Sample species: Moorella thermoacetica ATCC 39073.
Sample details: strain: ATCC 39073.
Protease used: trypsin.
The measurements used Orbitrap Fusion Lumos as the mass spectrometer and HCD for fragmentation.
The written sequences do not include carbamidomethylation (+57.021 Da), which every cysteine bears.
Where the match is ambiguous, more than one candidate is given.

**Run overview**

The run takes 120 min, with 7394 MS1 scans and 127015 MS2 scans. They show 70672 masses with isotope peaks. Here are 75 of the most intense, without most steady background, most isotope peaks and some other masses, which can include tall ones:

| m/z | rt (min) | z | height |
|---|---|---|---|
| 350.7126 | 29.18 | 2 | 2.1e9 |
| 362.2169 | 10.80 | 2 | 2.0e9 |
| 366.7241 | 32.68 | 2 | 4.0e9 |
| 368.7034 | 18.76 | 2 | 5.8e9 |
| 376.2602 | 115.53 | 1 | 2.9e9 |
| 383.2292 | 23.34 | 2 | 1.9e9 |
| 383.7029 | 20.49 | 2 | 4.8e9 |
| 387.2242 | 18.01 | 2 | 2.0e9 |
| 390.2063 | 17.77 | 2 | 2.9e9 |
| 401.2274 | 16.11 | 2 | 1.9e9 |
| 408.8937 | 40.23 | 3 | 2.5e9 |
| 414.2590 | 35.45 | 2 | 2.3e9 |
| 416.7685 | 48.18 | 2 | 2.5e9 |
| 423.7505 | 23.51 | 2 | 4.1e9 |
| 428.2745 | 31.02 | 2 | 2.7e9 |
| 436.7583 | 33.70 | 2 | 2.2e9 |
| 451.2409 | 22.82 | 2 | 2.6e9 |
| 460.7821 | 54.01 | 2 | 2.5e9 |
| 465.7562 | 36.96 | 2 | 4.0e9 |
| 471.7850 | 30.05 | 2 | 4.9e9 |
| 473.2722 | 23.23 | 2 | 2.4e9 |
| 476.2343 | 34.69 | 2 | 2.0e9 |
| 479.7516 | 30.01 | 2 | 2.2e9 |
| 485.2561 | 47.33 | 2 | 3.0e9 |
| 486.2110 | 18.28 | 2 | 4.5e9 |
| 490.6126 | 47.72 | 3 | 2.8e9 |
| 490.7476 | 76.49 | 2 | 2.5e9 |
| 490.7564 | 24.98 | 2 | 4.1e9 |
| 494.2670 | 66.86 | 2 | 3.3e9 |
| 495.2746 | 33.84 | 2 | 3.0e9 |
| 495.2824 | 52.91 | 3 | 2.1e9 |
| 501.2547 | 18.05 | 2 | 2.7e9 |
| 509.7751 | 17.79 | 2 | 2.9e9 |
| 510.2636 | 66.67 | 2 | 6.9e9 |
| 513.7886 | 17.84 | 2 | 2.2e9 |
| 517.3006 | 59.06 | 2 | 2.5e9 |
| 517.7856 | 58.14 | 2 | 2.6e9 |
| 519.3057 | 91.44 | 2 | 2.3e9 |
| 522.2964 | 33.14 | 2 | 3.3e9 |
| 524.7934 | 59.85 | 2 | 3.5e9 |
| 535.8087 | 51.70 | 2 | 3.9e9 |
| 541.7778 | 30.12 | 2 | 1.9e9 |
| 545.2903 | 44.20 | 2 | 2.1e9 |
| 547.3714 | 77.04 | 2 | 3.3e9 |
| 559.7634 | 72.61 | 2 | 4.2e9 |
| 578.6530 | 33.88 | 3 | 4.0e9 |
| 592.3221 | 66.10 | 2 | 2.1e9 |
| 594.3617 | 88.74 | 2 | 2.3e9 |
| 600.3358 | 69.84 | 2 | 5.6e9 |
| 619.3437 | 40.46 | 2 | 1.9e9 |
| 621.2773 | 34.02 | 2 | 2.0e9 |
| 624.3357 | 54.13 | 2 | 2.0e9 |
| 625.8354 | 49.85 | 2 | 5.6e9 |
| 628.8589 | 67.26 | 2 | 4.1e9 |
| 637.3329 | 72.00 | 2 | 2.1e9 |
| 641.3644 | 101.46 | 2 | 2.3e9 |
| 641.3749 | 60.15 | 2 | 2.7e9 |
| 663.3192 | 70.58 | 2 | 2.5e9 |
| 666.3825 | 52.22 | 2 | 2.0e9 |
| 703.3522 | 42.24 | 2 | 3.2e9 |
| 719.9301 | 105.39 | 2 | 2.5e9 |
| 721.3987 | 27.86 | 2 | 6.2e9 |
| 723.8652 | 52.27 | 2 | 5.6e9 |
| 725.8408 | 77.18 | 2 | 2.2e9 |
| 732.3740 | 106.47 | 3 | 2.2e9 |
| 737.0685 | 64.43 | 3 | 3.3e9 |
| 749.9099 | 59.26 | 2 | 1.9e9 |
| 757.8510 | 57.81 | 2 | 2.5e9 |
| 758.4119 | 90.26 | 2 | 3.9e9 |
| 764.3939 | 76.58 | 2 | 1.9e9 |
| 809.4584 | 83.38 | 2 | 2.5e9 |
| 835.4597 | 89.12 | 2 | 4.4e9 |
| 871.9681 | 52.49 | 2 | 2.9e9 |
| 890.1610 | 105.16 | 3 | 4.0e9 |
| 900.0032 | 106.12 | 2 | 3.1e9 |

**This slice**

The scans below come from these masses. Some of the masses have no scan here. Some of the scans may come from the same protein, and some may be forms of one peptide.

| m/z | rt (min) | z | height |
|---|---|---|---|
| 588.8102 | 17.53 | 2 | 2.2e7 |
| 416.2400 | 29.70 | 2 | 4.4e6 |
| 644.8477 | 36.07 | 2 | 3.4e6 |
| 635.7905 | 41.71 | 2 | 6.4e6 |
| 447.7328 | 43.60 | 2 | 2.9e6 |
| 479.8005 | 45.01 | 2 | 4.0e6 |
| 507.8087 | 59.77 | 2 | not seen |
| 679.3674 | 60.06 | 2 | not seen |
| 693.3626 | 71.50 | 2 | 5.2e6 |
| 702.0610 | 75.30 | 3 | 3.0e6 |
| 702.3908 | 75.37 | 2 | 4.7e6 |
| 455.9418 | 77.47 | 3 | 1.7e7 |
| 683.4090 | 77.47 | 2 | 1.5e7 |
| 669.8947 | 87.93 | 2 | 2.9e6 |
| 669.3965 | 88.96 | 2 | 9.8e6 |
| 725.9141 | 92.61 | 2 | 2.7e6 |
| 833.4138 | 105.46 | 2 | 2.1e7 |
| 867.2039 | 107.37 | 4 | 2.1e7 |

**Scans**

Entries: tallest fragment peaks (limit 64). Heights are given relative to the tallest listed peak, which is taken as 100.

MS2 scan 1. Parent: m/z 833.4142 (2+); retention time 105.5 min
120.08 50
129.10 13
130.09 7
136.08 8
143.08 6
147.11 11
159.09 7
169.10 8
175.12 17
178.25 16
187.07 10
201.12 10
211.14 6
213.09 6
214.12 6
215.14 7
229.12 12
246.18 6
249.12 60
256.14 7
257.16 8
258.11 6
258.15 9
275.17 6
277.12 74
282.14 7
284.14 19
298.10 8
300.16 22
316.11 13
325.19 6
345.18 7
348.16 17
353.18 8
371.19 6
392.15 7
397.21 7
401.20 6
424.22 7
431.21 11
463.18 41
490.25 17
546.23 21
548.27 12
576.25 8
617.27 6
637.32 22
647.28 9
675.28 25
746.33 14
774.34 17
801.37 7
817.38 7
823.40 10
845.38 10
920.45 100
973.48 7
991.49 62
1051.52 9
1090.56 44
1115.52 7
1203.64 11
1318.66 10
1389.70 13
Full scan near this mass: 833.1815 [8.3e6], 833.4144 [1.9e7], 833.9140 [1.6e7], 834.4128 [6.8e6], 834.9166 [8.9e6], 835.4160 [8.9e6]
Assigned peaks:
- 120.08: F immonium
- 129.10: y1-H2O
- 130.09: y1-NH3
- 147.11: y1
- 159.09: W immonium
- 169.10: int AP
- 187.07: int AD
- 201.12: int DI-CO
- 229.12: int DI
- 246.18: y2
- 249.12: a2
- 256.14: int PW-CO
- 277.12: b2
- 284.14: int PW
- 298.10: int EAD-H2O
- 300.16: int ADI
- 316.11: int EAD
- 348.16: b3
- 392.15: int FDE
- 431.21: int PWF
- 463.18: b4
- 490.25: y4
- 546.23: int PWFD
- 637.32: y5
- 675.28: int PWFDE
- 774.34: int PWFDEV
- 823.40: y6
- 920.45: y7
- 973.48: y8-H2O
- 991.49: y8
- 1090.56: y9
- 1203.64: y10
- 1389.70: y12
Rank 1: FEADIVAPWFDEVK
Estimated probability: 0.99
Protein: HEPN domain-containing protein (Moth_1393, Q2RIN3)

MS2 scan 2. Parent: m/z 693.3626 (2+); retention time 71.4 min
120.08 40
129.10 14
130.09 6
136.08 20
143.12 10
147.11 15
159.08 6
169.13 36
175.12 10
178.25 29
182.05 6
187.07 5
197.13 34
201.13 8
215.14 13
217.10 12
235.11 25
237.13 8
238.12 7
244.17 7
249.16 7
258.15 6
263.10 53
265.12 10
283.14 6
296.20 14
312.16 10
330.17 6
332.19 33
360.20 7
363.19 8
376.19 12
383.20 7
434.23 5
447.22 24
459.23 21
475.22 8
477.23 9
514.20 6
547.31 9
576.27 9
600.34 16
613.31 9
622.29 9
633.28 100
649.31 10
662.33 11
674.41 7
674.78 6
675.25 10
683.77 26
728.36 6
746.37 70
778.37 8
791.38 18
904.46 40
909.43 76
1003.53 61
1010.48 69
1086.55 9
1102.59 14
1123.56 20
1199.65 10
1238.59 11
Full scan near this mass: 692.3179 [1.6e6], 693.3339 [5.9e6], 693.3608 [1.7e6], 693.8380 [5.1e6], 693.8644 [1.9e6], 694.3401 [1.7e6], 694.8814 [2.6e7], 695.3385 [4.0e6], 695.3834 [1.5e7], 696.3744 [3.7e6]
Assigned peaks:
- 129.10: y1-H2O
- 130.09: y1-NH3
- 147.11: y1
- 159.08: a2
- 187.07: b2
- 363.19: y3
- 383.20: b4
- 434.23: y4
- 547.31: y5
- 600.34: y11(2+)
- 662.33: y6
- 791.38: y7
- 904.46: y8
- 1003.53: y9
- 1102.59: y10
- 1199.65: y11
Rank 1: GEPVVLEDLATDK
Estimated probability: 0.99
Protein: Metal dependent phosphohydrolase (Moth_2150, Q2RGK0)
Likely co-fragmented peptide: FDLTYIGEDGQK [z=2] - b2 263.10, y3 332.19, b3 376.19, y4 447.22, b4 477.23, y5 576.27, y6 633.28, y7 746.37, y8 909.43, y9 1010.48, y10 1123.56, y11 1238.59

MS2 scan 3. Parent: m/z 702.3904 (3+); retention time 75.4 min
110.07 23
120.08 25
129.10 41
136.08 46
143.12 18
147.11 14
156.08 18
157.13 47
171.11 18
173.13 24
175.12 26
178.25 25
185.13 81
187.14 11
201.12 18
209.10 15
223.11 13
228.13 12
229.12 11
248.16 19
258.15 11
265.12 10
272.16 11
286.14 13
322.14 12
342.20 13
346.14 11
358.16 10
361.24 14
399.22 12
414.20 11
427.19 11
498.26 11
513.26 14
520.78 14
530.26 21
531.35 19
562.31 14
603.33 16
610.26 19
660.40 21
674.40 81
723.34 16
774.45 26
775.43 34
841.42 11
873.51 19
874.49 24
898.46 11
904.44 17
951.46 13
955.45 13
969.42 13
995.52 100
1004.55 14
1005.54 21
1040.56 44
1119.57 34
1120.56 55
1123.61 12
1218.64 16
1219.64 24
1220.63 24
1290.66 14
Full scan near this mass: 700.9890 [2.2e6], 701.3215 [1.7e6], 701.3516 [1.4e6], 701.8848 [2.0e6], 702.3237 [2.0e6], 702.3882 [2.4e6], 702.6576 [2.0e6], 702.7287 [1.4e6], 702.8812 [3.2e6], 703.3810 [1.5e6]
Assigned peaks:
- 143.12: a2
- 171.11: b2
- 175.12: y1
- 399.22: b4
- 498.26: y9(2+)
- 562.31: y10(2+)
- 898.46: y8
- 995.52: y9
- 1123.61: y10
Rank 1: IGVQ[Deamidated]EDILLKPGPLTPEER
Estimated probability: 0.75
Competing matches: IGVQEDILLKPGPLTPEER as its M+1 isotope, probability 0.10
Deamidation and a 13C precursor both add about 1 Da.
Protein: Metal dependent phosphohydrolase (Moth_2150, Q2RGK0)

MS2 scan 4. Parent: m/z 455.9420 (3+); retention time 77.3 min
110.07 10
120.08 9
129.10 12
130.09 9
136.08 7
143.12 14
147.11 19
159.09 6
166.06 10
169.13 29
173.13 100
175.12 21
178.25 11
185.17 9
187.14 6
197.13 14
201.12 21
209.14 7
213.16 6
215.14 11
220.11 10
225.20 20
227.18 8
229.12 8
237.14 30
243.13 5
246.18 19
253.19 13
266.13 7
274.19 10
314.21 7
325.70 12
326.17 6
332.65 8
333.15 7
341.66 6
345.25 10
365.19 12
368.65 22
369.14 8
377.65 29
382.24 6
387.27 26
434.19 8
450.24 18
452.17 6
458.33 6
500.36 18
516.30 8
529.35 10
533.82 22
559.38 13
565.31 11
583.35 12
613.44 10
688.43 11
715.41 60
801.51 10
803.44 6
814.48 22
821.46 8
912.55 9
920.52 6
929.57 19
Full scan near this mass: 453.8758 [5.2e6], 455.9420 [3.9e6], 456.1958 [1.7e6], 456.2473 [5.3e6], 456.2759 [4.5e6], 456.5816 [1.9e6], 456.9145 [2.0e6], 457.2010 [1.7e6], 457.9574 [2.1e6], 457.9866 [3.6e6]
Assigned peaks:
- 110.07: H immonium
- 129.10: y1-H2O
- 130.09: y1-NH3
- 147.11: y1
- 173.13: y3(2+)
- 201.12: b2
- 246.18: y2
- 314.21: int TLV
- 345.25: y3
- 365.19: int VHQ
- 533.82: y9(2+)
- 559.38: y5
- 565.31: b5
- 583.35: y10(2+)
- 688.43: y6
- 801.51: y7
- 912.55: y8-NH3
- 929.57: y8
Rank 1: SLVHQIETLVVK
Estimated probability: 0.99
Protein: HEPN domain-containing protein (Moth_1393, Q2RIN3)

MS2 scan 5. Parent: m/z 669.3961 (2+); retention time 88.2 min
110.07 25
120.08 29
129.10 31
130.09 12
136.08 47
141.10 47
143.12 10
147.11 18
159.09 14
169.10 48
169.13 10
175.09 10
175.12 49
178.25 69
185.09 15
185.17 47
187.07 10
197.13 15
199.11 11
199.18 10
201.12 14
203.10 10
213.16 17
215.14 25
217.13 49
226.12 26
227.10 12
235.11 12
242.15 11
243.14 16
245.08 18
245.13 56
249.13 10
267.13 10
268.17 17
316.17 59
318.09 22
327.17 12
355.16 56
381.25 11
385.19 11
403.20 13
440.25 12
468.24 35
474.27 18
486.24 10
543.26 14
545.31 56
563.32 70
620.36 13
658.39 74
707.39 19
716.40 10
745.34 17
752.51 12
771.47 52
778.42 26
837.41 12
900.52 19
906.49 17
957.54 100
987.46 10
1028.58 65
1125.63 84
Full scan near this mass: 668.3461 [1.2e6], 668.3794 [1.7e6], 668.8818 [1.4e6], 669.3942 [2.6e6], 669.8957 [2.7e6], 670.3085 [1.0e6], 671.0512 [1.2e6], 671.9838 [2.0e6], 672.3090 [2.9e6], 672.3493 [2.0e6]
Assigned peaks:
- 175.12: y1
- 185.17: a2
- 213.16: b2
- 226.12: int PAG
- 242.15: int AAV
- 355.16: int PAGE
- 381.25: b4
- 474.27: y4
- 545.31: y5
- 563.32: y11(2+)
- 658.39: y6
- 771.47: y7
- 900.52: y8
- 957.54: y9
- 1028.58: y10
- 1125.63: y11
Rank 1: VIPAGEIIAAVER
Estimated probability: 0.99
Protein: Metal dependent phosphohydrolase (Moth_2150, Q2RGK0)

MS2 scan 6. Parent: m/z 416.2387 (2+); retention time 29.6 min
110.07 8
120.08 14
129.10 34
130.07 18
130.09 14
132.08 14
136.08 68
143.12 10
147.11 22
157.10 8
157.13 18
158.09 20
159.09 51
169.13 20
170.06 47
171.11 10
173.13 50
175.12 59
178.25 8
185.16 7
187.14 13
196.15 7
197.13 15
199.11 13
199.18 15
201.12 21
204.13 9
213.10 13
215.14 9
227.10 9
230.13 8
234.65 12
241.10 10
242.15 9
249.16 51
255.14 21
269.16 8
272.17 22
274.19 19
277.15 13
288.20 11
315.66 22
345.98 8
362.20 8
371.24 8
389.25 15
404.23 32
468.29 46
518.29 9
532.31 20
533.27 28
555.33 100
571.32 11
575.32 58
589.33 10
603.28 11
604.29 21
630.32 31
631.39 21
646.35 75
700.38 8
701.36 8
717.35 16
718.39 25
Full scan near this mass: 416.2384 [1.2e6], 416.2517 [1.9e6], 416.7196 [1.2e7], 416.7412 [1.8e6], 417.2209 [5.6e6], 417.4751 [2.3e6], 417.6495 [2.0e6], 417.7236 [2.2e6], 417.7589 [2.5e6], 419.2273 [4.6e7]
Assigned peaks:
- 136.08: Y immonium
- 158.09: y1-NH3
- 175.12: y1
- 234.65: y4(2+)
- 249.16: a2
- 255.14: y2-NH3
- 269.16: y5-H2O(2+)
- 272.17: y2
- 277.15: b2
- 371.24: y3
- 468.29: y4
- 555.33: y5
- 700.38: y6-H2O
- 701.36: y6-NH3
- 718.39: y6
Rank 1: LYSPVPR
Estimated probability: 0.99
Protein: Metal dependent phosphohydrolase (Moth_2150, Q2RGK0)

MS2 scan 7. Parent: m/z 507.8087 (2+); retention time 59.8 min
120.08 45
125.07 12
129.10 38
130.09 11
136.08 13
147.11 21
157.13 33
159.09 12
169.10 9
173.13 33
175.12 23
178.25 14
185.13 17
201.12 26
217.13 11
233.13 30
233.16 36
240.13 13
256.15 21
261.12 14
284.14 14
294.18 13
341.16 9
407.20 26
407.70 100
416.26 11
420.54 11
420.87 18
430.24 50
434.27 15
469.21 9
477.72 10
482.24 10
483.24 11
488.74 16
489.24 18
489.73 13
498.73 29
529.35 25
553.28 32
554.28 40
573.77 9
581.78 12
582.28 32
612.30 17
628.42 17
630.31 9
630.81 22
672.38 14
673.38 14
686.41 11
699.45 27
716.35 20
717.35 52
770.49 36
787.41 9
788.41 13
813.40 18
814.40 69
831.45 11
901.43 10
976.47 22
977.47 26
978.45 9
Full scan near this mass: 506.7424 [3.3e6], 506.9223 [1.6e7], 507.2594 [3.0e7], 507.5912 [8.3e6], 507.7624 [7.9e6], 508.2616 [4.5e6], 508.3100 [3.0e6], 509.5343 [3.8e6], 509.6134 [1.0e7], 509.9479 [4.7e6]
Assigned peaks:
- 120.08: F immonium
- 175.12: y1
- 217.13: a2
- 416.26: y4
- 434.27: y9(2+)
- 529.35: y5
- 628.42: y6
- 699.45: y7
- 770.49: y8
Rank 1: FPAAVIAAVR
Estimated probability: 0.90
Protein: Metal dependent phosphohydrolase (Moth_2150, Q2RGK0)
Likely co-fragmented peptide: LSPYAGMFK [z=2] - y1 147.11, b2 201.12, y2 294.18, y4 482.24, y5 553.28, y6 716.35, y7 813.40

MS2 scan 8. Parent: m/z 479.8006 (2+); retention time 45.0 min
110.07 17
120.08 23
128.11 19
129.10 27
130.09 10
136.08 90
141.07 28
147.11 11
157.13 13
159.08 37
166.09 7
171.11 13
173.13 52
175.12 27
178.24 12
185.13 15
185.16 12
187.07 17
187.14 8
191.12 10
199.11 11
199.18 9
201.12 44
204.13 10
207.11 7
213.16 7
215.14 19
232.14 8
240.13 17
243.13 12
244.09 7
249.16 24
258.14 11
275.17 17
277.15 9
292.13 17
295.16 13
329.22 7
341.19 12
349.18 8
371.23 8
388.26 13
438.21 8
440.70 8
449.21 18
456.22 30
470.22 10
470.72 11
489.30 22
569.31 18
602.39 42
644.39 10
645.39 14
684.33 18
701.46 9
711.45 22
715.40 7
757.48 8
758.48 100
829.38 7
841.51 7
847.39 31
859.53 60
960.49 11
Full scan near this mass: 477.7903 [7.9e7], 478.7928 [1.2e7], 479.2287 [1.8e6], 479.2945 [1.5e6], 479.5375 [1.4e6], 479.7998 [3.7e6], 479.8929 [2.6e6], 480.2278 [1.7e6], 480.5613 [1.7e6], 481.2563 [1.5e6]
Assigned peaks:
- 129.10: y1-H2O
- 130.09: y1-NH3
- 147.11: y1
- 173.13: a2
- 201.12: b2
- 204.13: y2
- 240.13: b3-H2O
- 258.14: b3
- 275.17: y3
- 371.23: y4-NH3
- 388.26: y4
- 489.30: y5
- 602.39: y6
- 701.46: y7
- 758.48: y8
- 841.51: y9-H2O
- 859.53: y9
Rank 1: VTGVLTLAGK
Estimated probability: 0.99
Protein: Metal dependent phosphohydrolase (Moth_2150, Q2RGK0)

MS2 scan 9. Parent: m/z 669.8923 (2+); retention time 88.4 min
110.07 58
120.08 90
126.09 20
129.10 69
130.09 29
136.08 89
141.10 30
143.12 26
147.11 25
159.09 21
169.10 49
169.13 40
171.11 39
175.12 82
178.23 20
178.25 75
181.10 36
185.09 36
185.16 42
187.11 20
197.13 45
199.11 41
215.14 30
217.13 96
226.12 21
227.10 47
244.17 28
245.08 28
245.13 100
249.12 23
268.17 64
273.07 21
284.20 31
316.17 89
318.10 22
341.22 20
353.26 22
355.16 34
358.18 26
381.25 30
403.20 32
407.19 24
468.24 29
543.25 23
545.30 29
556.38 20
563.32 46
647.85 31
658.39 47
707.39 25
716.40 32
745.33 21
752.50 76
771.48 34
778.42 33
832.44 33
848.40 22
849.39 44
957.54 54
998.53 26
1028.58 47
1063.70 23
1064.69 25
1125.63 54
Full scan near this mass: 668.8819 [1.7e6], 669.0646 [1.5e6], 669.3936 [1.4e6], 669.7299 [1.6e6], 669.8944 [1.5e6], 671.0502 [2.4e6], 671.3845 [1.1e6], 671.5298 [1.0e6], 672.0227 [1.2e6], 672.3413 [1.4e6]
Assigned peaks:
- 175.12: y1
- 185.16: a2
- 353.26: a4
- 381.25: b4
- 545.30: y5
- 563.32: y11(2+)
- 658.39: y6
- 771.48: y7
- 957.54: y9
- 1028.58: y10
- 1125.63: y11
Rank 1: VIPAGEIIAAVER as its M+1 isotope
Estimated probability: 0.99
Protein: Metal dependent phosphohydrolase (Moth_2150, Q2RGK0)

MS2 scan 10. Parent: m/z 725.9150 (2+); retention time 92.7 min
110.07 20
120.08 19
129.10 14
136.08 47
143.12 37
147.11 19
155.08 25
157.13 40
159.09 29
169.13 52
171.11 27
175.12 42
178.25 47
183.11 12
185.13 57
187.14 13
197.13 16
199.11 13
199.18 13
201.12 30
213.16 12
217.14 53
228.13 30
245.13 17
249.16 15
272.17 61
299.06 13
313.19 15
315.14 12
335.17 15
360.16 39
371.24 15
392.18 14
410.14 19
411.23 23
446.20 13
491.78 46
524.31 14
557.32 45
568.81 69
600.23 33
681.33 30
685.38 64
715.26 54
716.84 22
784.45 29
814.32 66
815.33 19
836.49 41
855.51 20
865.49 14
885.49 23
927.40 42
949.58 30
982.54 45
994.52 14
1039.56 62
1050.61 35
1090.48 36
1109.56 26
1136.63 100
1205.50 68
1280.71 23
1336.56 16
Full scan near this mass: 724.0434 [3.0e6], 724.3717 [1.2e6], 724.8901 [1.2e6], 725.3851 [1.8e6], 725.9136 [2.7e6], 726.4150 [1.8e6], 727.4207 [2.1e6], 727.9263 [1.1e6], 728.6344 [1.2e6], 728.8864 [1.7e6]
Assigned peaks:
- 129.10: y1-H2O
- 136.08: Y immonium
- 143.12: a2
- 147.11: y1
- 171.11: b2
- 411.23: y3
- 524.31: y4
- 836.49: y7
- 949.58: y8
- 1050.61: y9
- 1280.71: y11
Rank 1: AVTETLAQLLYTK
Estimated probability: 0.90
Protein: Metal dependent phosphohydrolase (Moth_2150, Q2RGK0)

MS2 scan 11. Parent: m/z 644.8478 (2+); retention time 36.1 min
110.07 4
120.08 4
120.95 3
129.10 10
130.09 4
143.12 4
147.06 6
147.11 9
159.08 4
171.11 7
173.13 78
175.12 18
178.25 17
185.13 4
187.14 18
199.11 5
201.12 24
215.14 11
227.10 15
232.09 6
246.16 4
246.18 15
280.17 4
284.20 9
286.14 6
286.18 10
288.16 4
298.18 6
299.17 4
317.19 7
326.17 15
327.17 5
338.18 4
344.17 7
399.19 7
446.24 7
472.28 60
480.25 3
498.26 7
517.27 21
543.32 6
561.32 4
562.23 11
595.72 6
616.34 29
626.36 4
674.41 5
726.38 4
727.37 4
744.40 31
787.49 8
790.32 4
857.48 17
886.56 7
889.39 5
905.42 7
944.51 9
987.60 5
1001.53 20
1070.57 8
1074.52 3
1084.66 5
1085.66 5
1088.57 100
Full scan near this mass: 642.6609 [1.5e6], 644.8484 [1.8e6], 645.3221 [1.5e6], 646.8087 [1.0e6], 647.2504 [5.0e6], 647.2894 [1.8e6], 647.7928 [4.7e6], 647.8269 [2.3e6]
Assigned peaks:
- 143.12: int VA-CO
- 171.11: int VA
- 173.13: a2
- 175.12: y1
- 201.12: b2
- 232.09: int SGS
- 246.16: y2
- 288.16: b3
- 299.17: int QVA
- 317.19: y3
- 327.17: b4-H2O
- 446.24: y4
- 517.27: y5
- 616.34: y6
- 726.38: y7-H2O
- 727.37: y7-NH3
- 744.40: y7
- 857.48: y8
- 944.51: y9
- 1001.53: y10
- 1070.57: y11-H2O
- 1088.57: y11
Rank 1: TVSGSLQVAEAAR
Estimated probability: 0.99
Protein: Metal dependent phosphohydrolase (Moth_2150, Q2RGK0)

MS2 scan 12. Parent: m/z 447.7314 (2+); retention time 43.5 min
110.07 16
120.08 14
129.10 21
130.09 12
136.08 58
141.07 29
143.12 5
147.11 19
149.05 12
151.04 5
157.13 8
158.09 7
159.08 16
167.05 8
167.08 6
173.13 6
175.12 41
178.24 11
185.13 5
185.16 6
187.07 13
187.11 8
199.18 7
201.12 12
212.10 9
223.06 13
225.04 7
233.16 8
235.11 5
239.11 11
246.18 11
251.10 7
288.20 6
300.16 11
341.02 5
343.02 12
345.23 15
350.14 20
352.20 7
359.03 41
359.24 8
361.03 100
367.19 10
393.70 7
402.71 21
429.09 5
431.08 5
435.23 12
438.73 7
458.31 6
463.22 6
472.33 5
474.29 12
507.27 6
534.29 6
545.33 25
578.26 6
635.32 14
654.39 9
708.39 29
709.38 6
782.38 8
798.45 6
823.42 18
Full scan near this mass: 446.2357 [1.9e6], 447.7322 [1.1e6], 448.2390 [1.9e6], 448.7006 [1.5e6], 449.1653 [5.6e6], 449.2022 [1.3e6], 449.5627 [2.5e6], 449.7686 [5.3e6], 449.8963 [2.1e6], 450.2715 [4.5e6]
Assigned peaks:
- 129.10: y1-H2O
- 130.09: y1-NH3
- 136.08: Y immonium
- 147.11: y1
- 159.08: a2
- 187.07: b2
- 246.18: y2
- 300.16: int ADL
- 350.14: b3
- 438.73: prec-H2O(2+)
- 463.22: int YADL
- 474.29: y4
- 545.33: y5
- 708.39: y6
- 823.42: y7
Rank 1: ADYADLVK
Estimated probability: 0.99
Protein: HEPN domain-containing protein (Moth_1393, Q2RIN3)

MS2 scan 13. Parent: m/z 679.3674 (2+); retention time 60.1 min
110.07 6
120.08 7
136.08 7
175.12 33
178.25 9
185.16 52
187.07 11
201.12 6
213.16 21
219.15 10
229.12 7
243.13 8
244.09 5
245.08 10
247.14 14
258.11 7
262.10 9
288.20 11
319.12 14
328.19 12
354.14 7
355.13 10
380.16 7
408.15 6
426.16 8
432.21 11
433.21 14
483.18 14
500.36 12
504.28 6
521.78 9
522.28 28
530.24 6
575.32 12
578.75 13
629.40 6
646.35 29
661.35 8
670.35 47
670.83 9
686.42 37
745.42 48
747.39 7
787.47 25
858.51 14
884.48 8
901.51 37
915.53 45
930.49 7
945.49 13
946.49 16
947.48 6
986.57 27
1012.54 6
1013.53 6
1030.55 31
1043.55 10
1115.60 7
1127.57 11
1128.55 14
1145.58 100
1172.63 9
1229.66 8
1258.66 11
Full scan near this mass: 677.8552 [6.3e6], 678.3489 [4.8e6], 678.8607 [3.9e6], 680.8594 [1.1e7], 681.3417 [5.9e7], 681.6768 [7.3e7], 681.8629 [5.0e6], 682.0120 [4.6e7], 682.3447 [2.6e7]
Assigned peaks:
- 175.12: y1
- 185.16: a2
- 187.07: int GE
- 201.12: int LD-CO
- 213.16: b2
- 229.12: int LD
- 243.13: int EL
- 244.09: int EN
- 245.08: int DE
- 288.20: y2
- 328.19: b3
- 500.36: y4
- 629.40: y5
- 686.42: y6
- 787.47: y7
- 884.48: y8-NH3
- 901.51: y8
- 1012.54: y9-H2O
- 1013.53: y9-NH3
- 1030.55: y9
- 1127.57: y10-H2O
- 1128.55: y10-NH3
- 1145.58: y10
- 1258.66: y11
Rank 1: VLDENTGELVLR
Estimated probability: 0.99
Protein: Metal dependent phosphohydrolase (Moth_2150, Q2RGK0)

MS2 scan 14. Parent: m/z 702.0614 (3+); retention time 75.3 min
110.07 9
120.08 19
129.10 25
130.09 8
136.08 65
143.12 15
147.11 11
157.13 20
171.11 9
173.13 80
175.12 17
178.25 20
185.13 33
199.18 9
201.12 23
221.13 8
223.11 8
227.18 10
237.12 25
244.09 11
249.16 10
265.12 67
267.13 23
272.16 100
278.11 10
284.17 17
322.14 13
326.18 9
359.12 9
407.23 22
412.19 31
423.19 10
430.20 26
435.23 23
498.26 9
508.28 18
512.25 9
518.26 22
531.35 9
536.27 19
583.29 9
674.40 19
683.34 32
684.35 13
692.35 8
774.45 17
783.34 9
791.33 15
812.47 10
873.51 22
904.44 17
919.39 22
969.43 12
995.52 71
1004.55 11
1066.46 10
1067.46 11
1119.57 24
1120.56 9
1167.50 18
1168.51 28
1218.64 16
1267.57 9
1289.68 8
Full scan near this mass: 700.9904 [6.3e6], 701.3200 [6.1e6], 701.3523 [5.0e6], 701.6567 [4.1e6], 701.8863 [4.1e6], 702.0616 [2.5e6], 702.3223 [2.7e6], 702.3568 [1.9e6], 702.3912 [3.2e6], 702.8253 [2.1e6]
Assigned peaks:
- 143.12: a2
- 171.11: b2
- 175.12: y1
- 498.26: y9(2+)
- 512.25: y4-H2O
- 995.52: y9
Rank 1: IGVQEDILLKPGPLTPEER
Estimated probability: 0.60
Protein: Metal dependent phosphohydrolase (Moth_2150, Q2RGK0), if the peptide is right
Likely co-fragmented peptide: IAVDMVNEGLITK [z=2] - y1 147.11, b2 185.13, y5 531.35, y8 873.51, y9 1004.55, y10 1119.57, y11 1218.64, y12 1289.68

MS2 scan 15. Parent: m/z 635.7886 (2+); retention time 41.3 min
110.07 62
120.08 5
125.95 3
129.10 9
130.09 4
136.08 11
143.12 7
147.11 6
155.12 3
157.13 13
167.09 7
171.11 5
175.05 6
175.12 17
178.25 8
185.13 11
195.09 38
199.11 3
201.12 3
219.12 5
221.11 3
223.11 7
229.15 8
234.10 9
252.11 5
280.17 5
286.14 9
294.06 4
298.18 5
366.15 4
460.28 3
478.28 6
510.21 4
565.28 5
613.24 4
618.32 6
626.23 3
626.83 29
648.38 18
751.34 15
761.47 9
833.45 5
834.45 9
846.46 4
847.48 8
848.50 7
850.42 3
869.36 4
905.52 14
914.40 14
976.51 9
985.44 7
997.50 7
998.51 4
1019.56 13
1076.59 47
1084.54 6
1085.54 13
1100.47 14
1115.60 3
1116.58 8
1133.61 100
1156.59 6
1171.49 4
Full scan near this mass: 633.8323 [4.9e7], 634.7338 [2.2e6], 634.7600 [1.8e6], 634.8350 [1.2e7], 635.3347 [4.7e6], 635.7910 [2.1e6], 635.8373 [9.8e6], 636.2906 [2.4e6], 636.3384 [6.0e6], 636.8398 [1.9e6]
Assigned peaks:
- 136.08: Y immonium
- 143.12: a2
- 171.11: b2
- 175.12: y1
- 286.14: b3
- 565.28: y5
- 751.34: y7
- 914.40: y8
- 985.44: y9
- 1100.47: y10
- 1171.49: y11
Rank 1: VADAYDAMTSAR
Estimated probability: 0.99
Protein: Metal dependent phosphohydrolase (Moth_2150, Q2RGK0)

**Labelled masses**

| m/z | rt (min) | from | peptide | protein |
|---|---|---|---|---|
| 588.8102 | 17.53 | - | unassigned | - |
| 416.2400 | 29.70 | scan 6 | LYSPVPR | Metal dependent phosphohydrolase (Q2RGK0) |
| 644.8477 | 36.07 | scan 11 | TVSGSLQVAEAAR | Metal dependent phosphohydrolase (Q2RGK0) |
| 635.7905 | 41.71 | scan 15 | VADAYDAMTSAR | Metal dependent phosphohydrolase (Q2RGK0) |
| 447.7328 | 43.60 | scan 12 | ADYADLVK | HEPN domain-containing protein (Q2RIN3) |
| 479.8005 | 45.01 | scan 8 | VTGVLTLAGK | Metal dependent phosphohydrolase (Q2RGK0) |
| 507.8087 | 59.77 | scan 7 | FPAAVIAAVR | Metal dependent phosphohydrolase (Q2RGK0) |
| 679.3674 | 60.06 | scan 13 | VLDENTGELVLR | Metal dependent phosphohydrolase (Q2RGK0) |
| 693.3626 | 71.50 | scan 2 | GEPVVLEDLATDK | Metal dependent phosphohydrolase (Q2RGK0) |
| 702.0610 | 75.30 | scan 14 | IGVQEDILLKPGPLTPEER (uncertain) | Metal dependent phosphohydrolase (Q2RGK0), if the peptide is right |
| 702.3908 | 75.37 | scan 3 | IGVQ[Deamidated]EDILLKPGPLTPEER (uncertain) | Metal dependent phosphohydrolase (Q2RGK0) |
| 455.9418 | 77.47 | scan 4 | SLVHQIETLVVK | HEPN domain-containing protein (Q2RIN3) |
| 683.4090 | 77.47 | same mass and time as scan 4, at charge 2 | SLVHQIETLVVK | HEPN domain-containing protein (Q2RIN3) |
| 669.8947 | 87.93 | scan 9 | VIPAGEIIAAVER as its M+1 isotope | Metal dependent phosphohydrolase (Q2RGK0) |
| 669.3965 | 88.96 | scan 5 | VIPAGEIIAAVER | Metal dependent phosphohydrolase (Q2RGK0) |
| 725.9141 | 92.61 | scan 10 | AVTETLAQLLYTK | Metal dependent phosphohydrolase (Q2RGK0) |
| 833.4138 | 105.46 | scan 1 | FEADIVAPWFDEVK | HEPN domain-containing protein (Q2RIN3) |
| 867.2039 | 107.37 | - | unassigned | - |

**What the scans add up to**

- Scans 1, 4 and 12: 3 peptides of HEPN domain-containing protein (Moth_1393, Q2RIN3). These scans cover residues 96-129 of its 135 residues.
- Scans 2, 3, 5, 6, 7, 8, 9, 10, 11, 13 and 15: 10 peptides of Metal dependent phosphohydrolase (Moth_2150, Q2RGK0). These scans cover residues 162-174, 193-205, 249-261, 294-303, 384-395, 425-437, 469-475, 567-585, 604-613 and 642-653 of its 718 residues. Scan 14 may belong here too.